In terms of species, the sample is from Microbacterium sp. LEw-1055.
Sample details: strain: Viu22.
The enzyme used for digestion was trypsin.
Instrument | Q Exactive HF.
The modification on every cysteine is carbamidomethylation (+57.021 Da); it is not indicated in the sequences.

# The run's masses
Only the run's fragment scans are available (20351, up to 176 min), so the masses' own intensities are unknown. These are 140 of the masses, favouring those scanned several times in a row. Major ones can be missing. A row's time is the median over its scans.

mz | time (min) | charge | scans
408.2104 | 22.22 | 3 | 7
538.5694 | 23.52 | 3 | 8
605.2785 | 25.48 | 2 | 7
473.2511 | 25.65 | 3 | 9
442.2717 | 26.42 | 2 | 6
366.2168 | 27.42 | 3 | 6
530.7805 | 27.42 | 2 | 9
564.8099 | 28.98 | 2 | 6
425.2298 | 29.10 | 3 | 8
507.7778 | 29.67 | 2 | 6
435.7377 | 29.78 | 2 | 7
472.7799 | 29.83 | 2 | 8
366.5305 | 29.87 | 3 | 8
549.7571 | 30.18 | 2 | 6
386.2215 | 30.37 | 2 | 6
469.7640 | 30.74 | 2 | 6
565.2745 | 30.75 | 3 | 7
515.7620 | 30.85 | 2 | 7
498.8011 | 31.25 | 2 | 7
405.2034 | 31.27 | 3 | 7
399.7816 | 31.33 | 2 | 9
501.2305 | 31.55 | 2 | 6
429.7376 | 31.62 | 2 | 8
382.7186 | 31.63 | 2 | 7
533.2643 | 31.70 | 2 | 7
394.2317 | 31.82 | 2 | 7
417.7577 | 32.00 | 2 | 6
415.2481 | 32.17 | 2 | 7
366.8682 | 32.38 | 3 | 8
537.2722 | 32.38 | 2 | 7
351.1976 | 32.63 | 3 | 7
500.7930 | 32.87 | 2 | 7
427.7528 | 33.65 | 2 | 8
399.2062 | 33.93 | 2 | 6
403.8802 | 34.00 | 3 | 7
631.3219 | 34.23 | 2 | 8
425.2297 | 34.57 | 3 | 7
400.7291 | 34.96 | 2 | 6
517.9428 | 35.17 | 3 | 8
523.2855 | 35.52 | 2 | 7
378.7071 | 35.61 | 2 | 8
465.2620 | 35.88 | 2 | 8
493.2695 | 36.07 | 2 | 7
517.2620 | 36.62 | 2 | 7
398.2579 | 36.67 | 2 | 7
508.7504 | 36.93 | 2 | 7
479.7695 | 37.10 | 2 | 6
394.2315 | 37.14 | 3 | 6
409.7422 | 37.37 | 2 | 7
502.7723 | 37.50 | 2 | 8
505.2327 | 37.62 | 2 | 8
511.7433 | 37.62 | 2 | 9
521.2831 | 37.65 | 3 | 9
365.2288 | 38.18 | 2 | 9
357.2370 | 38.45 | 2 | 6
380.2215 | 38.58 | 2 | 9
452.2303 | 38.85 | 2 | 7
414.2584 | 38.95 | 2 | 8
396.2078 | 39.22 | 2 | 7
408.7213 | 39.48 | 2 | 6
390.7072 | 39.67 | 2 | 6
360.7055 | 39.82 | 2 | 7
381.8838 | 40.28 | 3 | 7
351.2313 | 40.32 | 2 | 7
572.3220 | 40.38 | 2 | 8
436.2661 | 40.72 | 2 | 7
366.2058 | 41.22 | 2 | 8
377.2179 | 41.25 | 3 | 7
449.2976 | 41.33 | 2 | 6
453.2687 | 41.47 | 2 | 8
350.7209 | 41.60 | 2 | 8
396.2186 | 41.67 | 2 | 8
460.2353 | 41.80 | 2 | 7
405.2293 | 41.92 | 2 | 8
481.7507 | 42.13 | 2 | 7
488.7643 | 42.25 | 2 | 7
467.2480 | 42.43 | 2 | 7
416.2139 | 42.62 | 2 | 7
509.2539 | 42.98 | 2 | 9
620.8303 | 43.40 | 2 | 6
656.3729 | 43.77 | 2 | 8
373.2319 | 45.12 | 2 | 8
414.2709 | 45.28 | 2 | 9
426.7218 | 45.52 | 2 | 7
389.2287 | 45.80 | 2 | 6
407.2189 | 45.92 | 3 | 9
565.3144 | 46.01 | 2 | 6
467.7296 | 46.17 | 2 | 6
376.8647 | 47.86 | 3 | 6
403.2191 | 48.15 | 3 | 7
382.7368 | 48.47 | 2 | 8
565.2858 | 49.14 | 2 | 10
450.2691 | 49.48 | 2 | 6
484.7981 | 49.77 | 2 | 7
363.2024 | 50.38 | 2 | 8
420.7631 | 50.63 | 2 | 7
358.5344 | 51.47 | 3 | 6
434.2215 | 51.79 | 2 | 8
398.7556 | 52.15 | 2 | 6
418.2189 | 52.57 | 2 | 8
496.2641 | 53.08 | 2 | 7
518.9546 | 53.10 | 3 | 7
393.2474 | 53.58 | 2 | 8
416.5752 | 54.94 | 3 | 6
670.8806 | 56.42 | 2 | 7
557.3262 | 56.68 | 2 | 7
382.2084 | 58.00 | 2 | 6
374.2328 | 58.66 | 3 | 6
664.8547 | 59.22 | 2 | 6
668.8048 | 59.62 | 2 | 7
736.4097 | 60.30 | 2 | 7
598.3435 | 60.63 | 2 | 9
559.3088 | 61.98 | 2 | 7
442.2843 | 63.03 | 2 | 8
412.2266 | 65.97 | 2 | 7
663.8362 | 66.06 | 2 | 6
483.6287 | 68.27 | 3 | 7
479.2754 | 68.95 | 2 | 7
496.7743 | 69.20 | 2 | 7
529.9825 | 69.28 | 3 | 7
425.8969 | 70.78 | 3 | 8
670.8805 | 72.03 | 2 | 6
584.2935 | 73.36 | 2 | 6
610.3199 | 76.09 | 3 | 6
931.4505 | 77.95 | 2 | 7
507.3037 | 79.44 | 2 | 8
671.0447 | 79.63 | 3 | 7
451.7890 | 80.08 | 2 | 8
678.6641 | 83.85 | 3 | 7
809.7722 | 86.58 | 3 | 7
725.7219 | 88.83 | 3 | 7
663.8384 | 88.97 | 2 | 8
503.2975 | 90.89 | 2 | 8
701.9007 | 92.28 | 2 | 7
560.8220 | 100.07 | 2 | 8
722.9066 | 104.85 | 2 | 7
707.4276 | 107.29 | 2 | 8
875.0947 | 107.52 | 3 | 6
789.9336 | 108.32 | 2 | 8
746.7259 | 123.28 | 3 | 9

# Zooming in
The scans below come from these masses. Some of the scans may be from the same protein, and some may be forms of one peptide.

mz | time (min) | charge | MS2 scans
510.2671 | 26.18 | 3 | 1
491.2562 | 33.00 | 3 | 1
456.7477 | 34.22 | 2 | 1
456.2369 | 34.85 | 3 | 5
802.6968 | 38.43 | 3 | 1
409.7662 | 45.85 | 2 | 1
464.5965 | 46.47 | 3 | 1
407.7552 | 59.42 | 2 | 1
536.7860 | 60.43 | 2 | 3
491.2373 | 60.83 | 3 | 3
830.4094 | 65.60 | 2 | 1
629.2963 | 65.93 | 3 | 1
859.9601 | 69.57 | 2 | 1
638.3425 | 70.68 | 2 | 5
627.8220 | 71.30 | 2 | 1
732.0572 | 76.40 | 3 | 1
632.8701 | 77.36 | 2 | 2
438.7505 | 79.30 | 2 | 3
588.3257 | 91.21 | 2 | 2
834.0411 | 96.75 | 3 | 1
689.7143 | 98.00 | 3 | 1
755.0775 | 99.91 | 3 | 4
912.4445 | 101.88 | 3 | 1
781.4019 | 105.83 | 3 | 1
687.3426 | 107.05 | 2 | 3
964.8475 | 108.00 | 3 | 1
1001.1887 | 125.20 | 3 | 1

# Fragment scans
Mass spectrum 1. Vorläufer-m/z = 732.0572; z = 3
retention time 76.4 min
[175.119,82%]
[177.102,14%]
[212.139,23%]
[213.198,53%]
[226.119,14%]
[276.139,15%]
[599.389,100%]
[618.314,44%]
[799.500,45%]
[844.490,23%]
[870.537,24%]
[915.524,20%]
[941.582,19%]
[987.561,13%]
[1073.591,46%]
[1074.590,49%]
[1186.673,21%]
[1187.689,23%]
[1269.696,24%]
Peak annotations: y1 175.119 | internal PQ 226.119 | y5 599.389 | y7 799.500 | y8 870.537 | y9 941.582 | y13 1269.696
ID: GIGPQSGGRDDAAAAASLPLTIR
Certainty: very likely, 90%
Other candidates: none found
Likely co-fragmented peptide: KM(+15.99)ISAALLGALSDR/2 at m/z 731.41, with b2 276.139 | b8 844.490 | y9 915.524 | y11 1073.591 | y12 1186.673

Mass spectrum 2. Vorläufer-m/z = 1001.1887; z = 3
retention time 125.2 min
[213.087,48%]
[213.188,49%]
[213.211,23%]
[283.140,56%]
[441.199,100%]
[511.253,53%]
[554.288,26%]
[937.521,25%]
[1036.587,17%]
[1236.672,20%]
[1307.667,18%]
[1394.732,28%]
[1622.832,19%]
Peak annotations: internal PAN 283.140 | internal PDLD 441.199 | internal PANID 511.253 | y8 937.521 | y9 1036.587 | y11 1236.672 | y13 1394.732 | y15 1622.832
ID: TDTPDLDIIPANIDLSAAEVHLVNEVAR
Certainty: toss-up, 60%
Other candidates: none found

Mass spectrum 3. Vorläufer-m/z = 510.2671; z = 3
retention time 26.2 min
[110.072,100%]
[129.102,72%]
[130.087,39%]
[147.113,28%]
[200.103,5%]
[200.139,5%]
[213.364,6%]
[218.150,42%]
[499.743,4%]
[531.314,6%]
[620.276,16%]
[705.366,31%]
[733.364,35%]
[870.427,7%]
Peak annotations: imm. H 110.072 | y1-H2O 129.102 | y1-NH3 130.087 | y1 147.113 | internal QA 200.103 | y2-H2O 200.139 | y2 218.150 | b8++ 499.743 | y5 531.314 | b5 620.276 | a6 705.366 | b6 733.364 | b7 870.427
ID: RYNEGIHQAIEAK
Certainty: near certain, 99%
Other candidates: none found
Source protein: Protein translocase subunit SecA (secA, A0A147F6V5, Microbacterium testaceum)

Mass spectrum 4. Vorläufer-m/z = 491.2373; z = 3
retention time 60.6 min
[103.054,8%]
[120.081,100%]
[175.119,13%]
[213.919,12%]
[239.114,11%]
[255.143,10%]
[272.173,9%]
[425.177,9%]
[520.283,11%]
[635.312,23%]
Peak annotations: imm. F 120.081 | y1 175.119 | b2 239.114 | y2-NH3 255.143 | y2 272.173 | b4 425.177 | y4 520.283 | y5 635.312
ID: THGEPPAFDFTPR
Certainty: near certain, 99%
Other candidates: none found

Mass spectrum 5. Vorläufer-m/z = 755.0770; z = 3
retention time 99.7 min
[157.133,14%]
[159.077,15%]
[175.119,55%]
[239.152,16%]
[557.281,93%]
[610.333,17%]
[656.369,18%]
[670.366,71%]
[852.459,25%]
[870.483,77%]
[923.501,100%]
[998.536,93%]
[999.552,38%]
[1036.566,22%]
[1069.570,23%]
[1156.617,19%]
Peak annotations: internal AS 159.077 | y1 175.119 | b2-NH3 239.152 | y5 557.281 | b5 610.333 | y6 670.366 | b7 852.459 | y8 870.483 | b8 923.501 | y10 998.536 | b9 1036.566 | y11 1069.570 | y12 1156.617
ID: VRPEQLEALASAGASLLGTSHR
Certainty: near certain, 99%
Other candidates: none found

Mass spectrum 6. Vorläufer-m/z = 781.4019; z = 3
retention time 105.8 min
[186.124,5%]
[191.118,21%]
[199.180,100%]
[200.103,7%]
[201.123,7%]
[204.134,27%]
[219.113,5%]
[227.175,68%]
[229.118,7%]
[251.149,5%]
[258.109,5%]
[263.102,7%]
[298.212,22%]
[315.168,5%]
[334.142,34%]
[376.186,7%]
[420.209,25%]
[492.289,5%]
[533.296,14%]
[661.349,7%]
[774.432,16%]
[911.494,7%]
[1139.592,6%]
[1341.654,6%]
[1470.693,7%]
Peak annotations: y2-H2O 186.124 | internal AF-CO 191.118 | a2 199.180 | internal AQ 200.103 | internal IS 201.123 | y2 204.134 | internal AF 219.113 | b2 227.175 | internal DL 229.118 | internal LH 251.149 | internal QE 258.109 | internal FD 263.102 | b3 298.212 | y3-H2O 315.168 | internal AFD 334.142 | internal FDL 376.186 | y4 420.209 | internal LHLQ 492.289 | y5 533.296 | y6 661.349 | y7 774.432 | y8 911.494 | y10 1139.592 | y12 1341.654 | y13 1470.693
ID: LLAFDLAQESDDLHLQISEGK
Certainty: near certain, 99%
Other candidates: none found

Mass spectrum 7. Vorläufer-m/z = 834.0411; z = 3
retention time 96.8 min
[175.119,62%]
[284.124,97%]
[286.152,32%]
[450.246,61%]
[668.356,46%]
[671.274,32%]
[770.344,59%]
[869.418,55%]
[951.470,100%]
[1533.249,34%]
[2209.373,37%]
Peak annotations: y1 175.119 | internal GPE 284.124 | y2-NH3 286.152 | y3 450.246 | y5 668.356 | b6 671.274 | b7 770.344 | b8 869.418 | y8 951.470
ID: GFDHVDVVYESGEDGPEAFFQR
Certainty: very likely, 90%
Other candidates: none found

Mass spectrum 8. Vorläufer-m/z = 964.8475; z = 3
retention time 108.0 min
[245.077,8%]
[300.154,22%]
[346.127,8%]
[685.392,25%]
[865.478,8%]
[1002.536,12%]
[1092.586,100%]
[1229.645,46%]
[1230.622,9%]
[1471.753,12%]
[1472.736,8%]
Peak annotations: internal DE 245.077 | b3 300.154 | y6 685.392 | y9 1092.586 | y10 1229.645 | y12 1471.753
ID: LADETGVIPAINQVELHPYFPQTALR
Certainty: toss-up, 60%
Other candidates: none found

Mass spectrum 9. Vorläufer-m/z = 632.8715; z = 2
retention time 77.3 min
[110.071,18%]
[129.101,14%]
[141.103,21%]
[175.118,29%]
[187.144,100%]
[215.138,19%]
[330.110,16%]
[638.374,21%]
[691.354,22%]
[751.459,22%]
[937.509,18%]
Peak annotations: imm. H 110.071 | y1 175.118 | a2 187.144 | b2 215.138 | y6 638.374 | y7 751.459 | y9 937.509
ID: TLLGEIGLGHVR
Certainty: very likely, 90%
Other candidates: none found

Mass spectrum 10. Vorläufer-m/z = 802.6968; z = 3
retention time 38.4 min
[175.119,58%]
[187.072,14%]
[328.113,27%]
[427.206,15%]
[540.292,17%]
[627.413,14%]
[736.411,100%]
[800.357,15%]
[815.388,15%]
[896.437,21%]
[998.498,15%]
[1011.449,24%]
Peak annotations: y1 175.119 | b2 187.072 | internal PDD 328.113 | y3 427.206 | y4 540.292 | y6 736.411 | b8 800.357 | y7 896.437 | b10 1011.449
ID: ADGESRPSPNPDDATCPVIHDR
Certainty: very likely, 90%
Other candidates: none found

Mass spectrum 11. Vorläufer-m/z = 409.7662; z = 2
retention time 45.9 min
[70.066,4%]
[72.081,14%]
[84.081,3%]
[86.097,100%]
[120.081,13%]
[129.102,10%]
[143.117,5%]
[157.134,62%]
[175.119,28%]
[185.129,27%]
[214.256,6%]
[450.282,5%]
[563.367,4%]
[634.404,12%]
Peak annotations: imm. K-NH3 84.081 | imm. L/I 86.097 | imm. F 120.081 | a2 157.134 | y1 175.119 | b2 185.129 | y3 450.282 | y4 563.367 | y5 634.404
ID: AIALFKR
Certainty: toss-up, 50%
Other candidates: ALALFKR, toss-up, 50%
The sequence fits with Ile and with Leu.
Source protein: Protein translocase subunit SecA (secA, A0A147F6V5, Microbacterium testaceum)

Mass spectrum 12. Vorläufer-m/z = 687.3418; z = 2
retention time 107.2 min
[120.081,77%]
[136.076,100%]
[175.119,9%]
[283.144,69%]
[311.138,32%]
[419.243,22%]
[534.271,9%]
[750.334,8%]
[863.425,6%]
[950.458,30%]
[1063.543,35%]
Peak annotations: imm. F 120.081 | imm. Y 136.076 | y1 175.119 | a2 283.144 | b2 311.138 | y3 419.243 | y4 534.271 | y6 750.334 | y7 863.425 | y8 950.458 | y9 1063.543
ID: FYLSLTDDLMR
Certainty: near certain, 99%
Other candidates: none found
Source protein: Protein translocase subunit SecA (secA, A0A147F6V5, Microbacterium testaceum)

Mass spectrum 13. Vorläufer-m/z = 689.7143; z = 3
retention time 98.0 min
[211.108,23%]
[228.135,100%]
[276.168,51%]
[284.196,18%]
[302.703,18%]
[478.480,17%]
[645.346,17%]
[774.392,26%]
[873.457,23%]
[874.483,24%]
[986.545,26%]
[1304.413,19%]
Peak annotations: b2-NH3 211.108 | b2 228.135 | internal IAV 284.196 | y5 645.346 | y6 774.392 | y7 873.457 | y8 986.545
ID: VQIAVLEDNVLVEHYVAR
Certainty: very likely, 90%
Other candidates: none found

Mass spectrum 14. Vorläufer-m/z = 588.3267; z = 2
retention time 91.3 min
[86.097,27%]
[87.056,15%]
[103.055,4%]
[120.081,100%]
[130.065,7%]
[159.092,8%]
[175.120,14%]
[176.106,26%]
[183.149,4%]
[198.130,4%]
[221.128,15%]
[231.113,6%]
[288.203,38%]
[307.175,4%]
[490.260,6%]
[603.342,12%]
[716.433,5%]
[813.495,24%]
Peak annotations: imm. L/I 86.097 | imm. N 87.056 | imm. F 120.081 | y1 175.120 | a2 221.128 | b2-H2O 231.113 | y2 288.203 | y4 490.260 | y5 603.342 | y6 716.433 | y7 813.495
ID: FTNPLLSDLR
Certainty: near certain, 99%
Other candidates: none found

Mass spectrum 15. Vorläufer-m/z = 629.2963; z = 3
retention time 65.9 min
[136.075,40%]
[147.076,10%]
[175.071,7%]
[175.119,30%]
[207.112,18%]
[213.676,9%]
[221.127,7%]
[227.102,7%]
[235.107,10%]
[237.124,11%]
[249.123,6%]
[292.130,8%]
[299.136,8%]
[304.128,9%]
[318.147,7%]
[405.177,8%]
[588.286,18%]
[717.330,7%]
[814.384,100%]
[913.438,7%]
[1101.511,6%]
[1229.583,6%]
Peak annotations: imm. Y 136.075 | a2 147.076 | b2 175.071 | y1 175.119 | internal SF-CO 207.112 | internal FT-CO 221.127 | internal PE 227.102 | internal SF 235.107 | internal FT 249.123 | internal YAG 292.130 | b3-H2O 304.128 | b4-H2O 405.177 | y4 588.286 | y5 717.330 | y6 814.384 | y7 913.438 | y9 1101.511 | y11 1229.583
ID: SSFTYAGASTVPEFHER
Certainty: near certain, 99%
Other candidates: none found

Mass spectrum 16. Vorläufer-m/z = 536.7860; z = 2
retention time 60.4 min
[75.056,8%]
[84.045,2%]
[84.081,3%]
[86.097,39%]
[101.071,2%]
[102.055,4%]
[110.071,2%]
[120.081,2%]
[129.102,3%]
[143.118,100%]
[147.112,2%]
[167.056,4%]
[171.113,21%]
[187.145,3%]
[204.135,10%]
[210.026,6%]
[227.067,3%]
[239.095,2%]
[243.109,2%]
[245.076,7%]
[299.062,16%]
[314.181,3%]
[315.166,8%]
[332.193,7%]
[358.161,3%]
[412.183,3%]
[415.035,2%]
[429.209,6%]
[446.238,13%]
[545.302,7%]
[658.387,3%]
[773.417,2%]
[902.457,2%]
Peak annotations: imm. E-H2O 84.045 | imm. K-NH3 84.081 | imm. L/I 86.097 | imm. Q 101.071 | imm. E 102.055 | y1-H2O 129.102 | a2 143.118 | y1 147.112 | b2 171.113 | y2 204.135 | internal ED-H2O 227.067 | internal NQ 243.109 | internal ED 245.076 | y3-H2O 314.181 | y3-NH3 315.166 | y3 332.193 | internal IED 358.161 | y4-NH3 429.209 | y4 446.238 | y5 545.302 | y6 658.387 | y7 773.417 | y8 902.457
ID: GIEDLVNQGK
Certainty: near certain, 99%
Other candidates: none found

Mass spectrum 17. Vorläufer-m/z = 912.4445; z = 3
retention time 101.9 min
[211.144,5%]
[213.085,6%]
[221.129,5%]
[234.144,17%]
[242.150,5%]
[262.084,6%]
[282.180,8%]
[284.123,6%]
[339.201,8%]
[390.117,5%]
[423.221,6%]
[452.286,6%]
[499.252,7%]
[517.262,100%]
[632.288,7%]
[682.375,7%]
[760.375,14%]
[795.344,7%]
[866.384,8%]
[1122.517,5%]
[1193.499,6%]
Peak annotations: internal PI 211.144 | b2-H2O 213.085 | y2 234.144 | internal IAG 242.150 | internal PIA 282.180 | internal PGE 284.123 | internal PIAG 339.201 | b4-H2O 423.221 | internal PIAGI 452.286 | y5-H2O 499.252 | y5 517.262 | y6 632.288 | b7 682.375 | y7 795.344 | y8 866.384 | y11 1122.517
ID: ETPIAGILGDQQAATFGQAAYDPGESK
Certainty: very likely, 90%
Other candidates: none found

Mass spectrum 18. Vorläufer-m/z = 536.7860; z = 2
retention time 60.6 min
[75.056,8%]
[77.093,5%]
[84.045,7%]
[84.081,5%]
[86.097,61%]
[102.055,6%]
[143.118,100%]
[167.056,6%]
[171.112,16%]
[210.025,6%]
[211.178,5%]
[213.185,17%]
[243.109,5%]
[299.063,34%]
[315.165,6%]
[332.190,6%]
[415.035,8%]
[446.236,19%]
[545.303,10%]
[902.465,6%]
Same precursor as scan 16 and at about the same time. Shared peaks include scan 16's b2, y3, y4, y5 and y8.
Peak annotations: imm. E-H2O 84.045 | imm. K-NH3 84.081 | imm. L/I 86.097 | imm. E 102.055 | a2 143.118 | b2 171.112 | internal NQ 243.109 | y3-NH3 315.165 | y3 332.190 | y4 446.236 | y5 545.303 | y8 902.465
ID: GIEDLVNQGK
Certainty: very likely, 90%
Other candidates: none found

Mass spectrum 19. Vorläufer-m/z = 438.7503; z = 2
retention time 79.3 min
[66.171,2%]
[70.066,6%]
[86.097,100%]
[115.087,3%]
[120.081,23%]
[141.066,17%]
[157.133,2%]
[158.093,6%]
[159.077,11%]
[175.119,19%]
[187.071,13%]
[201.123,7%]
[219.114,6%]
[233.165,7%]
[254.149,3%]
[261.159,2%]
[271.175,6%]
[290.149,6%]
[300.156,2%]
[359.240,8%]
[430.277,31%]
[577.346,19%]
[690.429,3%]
Peak annotations: imm. L/I 86.097 | imm. F 120.081 | y1-NH3 158.093 | a2 159.077 | y1 175.119 | b2 187.071 | internal FA 219.114 | internal LF-CO 233.165 | internal LF 261.159 | y2-NH3 271.175 | internal FAA 290.149 | b3 300.156 | y3 359.240 | y4 430.277 | y5 577.346 | y6 690.429
ID: ADLFAAIR
Certainty: near certain, 99%
Other candidates: none found

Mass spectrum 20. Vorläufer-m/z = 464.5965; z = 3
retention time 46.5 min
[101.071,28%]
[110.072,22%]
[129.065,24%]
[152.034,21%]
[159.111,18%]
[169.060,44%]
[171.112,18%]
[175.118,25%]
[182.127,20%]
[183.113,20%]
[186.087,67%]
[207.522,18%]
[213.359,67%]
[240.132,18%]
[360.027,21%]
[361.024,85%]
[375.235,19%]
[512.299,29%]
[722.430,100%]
Peak annotations: imm. Q 101.071 | imm. H 110.072 | b2-NH3 169.060 | internal VA 171.112 | y1 175.118 | b2 186.087 | y3 375.235 | y4 512.299 | y6 722.430
ID: GQQVASVPIHSLR
Certainty: very likely, 90%
Other candidates: none found

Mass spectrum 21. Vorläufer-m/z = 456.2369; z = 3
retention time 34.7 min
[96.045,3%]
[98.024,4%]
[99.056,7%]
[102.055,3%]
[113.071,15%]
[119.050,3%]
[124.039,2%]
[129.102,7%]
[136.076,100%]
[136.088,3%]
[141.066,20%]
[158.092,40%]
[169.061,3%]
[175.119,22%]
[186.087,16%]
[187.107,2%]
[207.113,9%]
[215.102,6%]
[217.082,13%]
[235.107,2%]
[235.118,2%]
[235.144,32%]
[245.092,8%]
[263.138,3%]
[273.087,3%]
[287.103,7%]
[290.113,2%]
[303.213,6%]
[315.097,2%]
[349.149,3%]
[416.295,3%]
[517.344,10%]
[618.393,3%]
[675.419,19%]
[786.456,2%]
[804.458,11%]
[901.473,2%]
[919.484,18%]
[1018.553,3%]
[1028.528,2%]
Peak annotations: imm. E 102.055 | imm. Y 136.076 | a2 158.092 | b2-NH3 169.061 | y1 175.119 | b2 186.087 | internal VD-CO 187.107 | internal AY-CO 207.113 | internal VD 215.102 | internal AY 235.107 | internal YV-CO 235.144 | internal YV 263.138 | y2 303.213 | b3 349.149 | y3 416.295 | y4 517.344 | y5 618.393 | y6 675.419 | y7-H2O 786.456 | y7 804.458 | y8-H2O 901.473 | y8 919.484 | y9 1018.553
ID: NAYVDEGTTLKR
Certainty: near certain, 99%
Other candidates: none found
Source protein: Large ribosomal subunit protein uL22 (rplV, A0A147F585, Microbacterium testaceum)

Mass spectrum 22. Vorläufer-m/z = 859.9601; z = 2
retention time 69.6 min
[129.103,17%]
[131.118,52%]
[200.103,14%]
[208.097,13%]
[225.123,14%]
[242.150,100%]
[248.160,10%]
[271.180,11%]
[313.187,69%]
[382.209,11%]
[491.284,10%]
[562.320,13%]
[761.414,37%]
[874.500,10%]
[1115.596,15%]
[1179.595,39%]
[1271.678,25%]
Peak annotations: y1-H2O 129.103 | internal QA 200.103 | b2-NH3 225.123 | b2 242.150 | y2 248.160 | b3 313.187 | y5 491.284 | y6 562.320 | y9 761.414 | y10 874.500 | y13 1179.595
ID: LQAAGVSAM(+15.99)IGAAASGVTK
Certainty: very likely, 90%
Other candidates: none found

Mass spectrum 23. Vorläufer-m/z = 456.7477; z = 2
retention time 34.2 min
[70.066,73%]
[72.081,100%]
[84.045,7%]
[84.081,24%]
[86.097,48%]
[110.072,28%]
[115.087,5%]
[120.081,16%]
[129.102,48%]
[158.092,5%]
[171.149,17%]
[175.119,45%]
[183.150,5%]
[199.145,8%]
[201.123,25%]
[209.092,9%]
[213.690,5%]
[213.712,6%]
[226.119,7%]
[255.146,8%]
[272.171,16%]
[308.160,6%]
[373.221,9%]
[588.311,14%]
Peak annotations: no assignments
ID: none found

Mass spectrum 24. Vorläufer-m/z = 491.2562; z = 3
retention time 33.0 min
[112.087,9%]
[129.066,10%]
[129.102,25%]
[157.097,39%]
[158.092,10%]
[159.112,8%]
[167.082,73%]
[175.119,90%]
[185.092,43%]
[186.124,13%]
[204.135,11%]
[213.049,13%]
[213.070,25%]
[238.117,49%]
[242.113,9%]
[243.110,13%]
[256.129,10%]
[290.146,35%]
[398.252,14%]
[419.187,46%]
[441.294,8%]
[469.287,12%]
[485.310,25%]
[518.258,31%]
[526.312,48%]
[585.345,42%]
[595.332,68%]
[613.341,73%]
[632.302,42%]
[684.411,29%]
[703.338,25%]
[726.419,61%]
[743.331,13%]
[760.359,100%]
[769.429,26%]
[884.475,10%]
Peak annotations: imm. R-NH3 112.087 | internal GA 129.066 | internal VG-CO 129.102 | internal VG 157.097 | y1-NH3 158.092 | y1 175.119 | internal GAN 243.110 | y2 290.146 | b4 398.252 | y3 419.187 | a5 441.294 | b5 469.287 | y4 518.258 | b6 526.312 | a7 585.345 | b7-H2O 595.332 | b7 613.341 | y5 632.302 | y6 703.338 | y7-NH3 743.331 | y7 760.359 | b9 769.429
ID: RAIGAGSVGANVEDR
Certainty: very likely, 90%
Other candidates: none found

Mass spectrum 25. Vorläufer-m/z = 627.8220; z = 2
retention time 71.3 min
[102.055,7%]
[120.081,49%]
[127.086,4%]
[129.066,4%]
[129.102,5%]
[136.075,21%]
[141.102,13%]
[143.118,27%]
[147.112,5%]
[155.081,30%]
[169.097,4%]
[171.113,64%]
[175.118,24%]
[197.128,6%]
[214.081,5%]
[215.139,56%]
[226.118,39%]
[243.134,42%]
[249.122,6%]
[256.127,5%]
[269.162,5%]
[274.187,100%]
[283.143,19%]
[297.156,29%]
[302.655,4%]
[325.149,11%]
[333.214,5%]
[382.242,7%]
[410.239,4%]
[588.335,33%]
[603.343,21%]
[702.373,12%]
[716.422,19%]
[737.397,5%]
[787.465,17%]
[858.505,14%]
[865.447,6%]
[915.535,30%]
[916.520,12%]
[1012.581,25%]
Peak annotations: imm. E 102.055 | imm. F 120.081 | y1-H2O 129.102 | imm. Y 136.075 | y1 147.112 | a2 215.139 | b2 243.134 | internal PAS 256.127 | y3 333.214 | y6 588.335 | y7 702.373 | y8 865.447
ID: LEFYNPASSVK
Certainty: near certain, 99%
Other candidates: none found
Source protein: Cysteine synthase (RSA3_12600, A0A147F5J4, Microbacterium testaceum)
Likely co-fragmented peptide: VAAPGAALTIDVR/2 at m/z 627.36, with b2 171.113 | y1 175.118 | y2 274.187 | y5 603.343 | y7 787.465 | y8 858.505 | y10 1012.581

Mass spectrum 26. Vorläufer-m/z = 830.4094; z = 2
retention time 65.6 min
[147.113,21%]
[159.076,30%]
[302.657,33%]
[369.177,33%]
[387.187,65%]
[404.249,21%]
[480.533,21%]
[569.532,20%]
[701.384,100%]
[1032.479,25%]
Peak annotations: y1 147.113 | b2 159.076 | b4-H2O 369.177 | b4 387.187 | y4 404.249 | y7 701.384 | y10 1032.479
ID: TGIDLQDTDPAEASVK
Certainty: very likely, 90%
Other candidates: none found

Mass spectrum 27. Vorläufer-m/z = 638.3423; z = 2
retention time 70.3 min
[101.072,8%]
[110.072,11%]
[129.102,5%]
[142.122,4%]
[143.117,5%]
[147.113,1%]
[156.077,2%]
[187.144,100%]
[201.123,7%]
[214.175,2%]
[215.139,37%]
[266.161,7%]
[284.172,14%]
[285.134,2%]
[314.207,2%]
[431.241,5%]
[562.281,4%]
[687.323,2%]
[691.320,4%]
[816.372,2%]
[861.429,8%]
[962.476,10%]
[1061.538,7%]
Peak annotations: imm. H 110.072 | y1-H2O 129.102 | y1 147.113 | a2 187.144 | internal VT 201.123 | b2 215.139 | y2-H2O 266.161 | y2 284.172 | internal FH 285.134 | b3 314.207 | y3 431.241 | y4 562.281 | y5 691.320 | y7 861.429 | y8 962.476 | y9 1061.538
ID: TIVTGIEMFHK
Certainty: near certain, 99%
Other candidates: none found

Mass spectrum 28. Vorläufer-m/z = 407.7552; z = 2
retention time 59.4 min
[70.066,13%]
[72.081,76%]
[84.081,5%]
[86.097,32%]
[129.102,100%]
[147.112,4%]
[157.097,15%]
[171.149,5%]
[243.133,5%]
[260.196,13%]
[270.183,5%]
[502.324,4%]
Peak annotations: imm. V 72.081 | imm. K-NH3 84.081 | imm. L/I 86.097 | a2 129.102 | y1 147.112 | b2 157.097 | internal LE 243.133 | y2 260.196 | internal GVL 270.183 | y4 502.324
ID: GVGVLEIK
Certainty: near certain, 99%
Other candidates: none found

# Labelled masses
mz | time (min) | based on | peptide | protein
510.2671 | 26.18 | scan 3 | RYNEGIHQAIEAK | secA
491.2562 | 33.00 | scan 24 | RAIGAGSVGANVEDR | -
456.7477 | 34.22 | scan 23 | unassigned | -
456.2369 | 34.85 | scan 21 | NAYVDEGTTLKR | rplV
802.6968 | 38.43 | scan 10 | ADGESRPSPNPDDATCPVIHDR | -
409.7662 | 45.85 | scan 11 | AIALFKR (I or L uncertain) | secA
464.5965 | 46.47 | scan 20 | GQQVASVPIHSLR | -
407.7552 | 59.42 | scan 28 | GVGVLEIK | -
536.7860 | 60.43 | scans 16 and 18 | GIEDLVNQGK | -
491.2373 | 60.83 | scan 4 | THGEPPAFDFTPR | -
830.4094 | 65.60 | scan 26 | TGIDLQDTDPAEASVK | -
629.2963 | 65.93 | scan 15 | SSFTYAGASTVPEFHER | -
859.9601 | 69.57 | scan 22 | LQAAGVSAM(+15.99)IGAAASGVTK | -
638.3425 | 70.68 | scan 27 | TIVTGIEMFHK | -
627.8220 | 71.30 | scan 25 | LEFYNPASSVK | Cysteine synthase (A0A147F5J4)
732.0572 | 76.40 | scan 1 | GIGPQSGGRDDAAAAASLPLTIR | -
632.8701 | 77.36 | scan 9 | TLLGEIGLGHVR | -
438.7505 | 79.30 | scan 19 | ADLFAAIR | -
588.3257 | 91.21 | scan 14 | FTNPLLSDLR | -
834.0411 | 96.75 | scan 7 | GFDHVDVVYESGEDGPEAFFQR | -
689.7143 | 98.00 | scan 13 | VQIAVLEDNVLVEHYVAR | -
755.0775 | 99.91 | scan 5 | VRPEQLEALASAGASLLGTSHR | -
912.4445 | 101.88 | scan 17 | ETPIAGILGDQQAATFGQAAYDPGESK | -
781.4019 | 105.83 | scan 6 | LLAFDLAQESDDLHLQISEGK | -
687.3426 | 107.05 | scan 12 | FYLSLTDDLMR | secA
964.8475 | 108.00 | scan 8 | LADETGVIPAINQVELHPYFPQTALR (uncertain) | -
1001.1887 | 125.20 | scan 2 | TDTPDLDIIPANIDLSAAEVHLVNEVAR (uncertain) | -

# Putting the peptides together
- Scans 3, 11 and 12: 3 peptides of Protein translocase subunit SecA (secA, A0A147F6V5, Microbacterium testaceum). These scans cover residues 298-304, 330-342 and 583-593 of its 934 residues.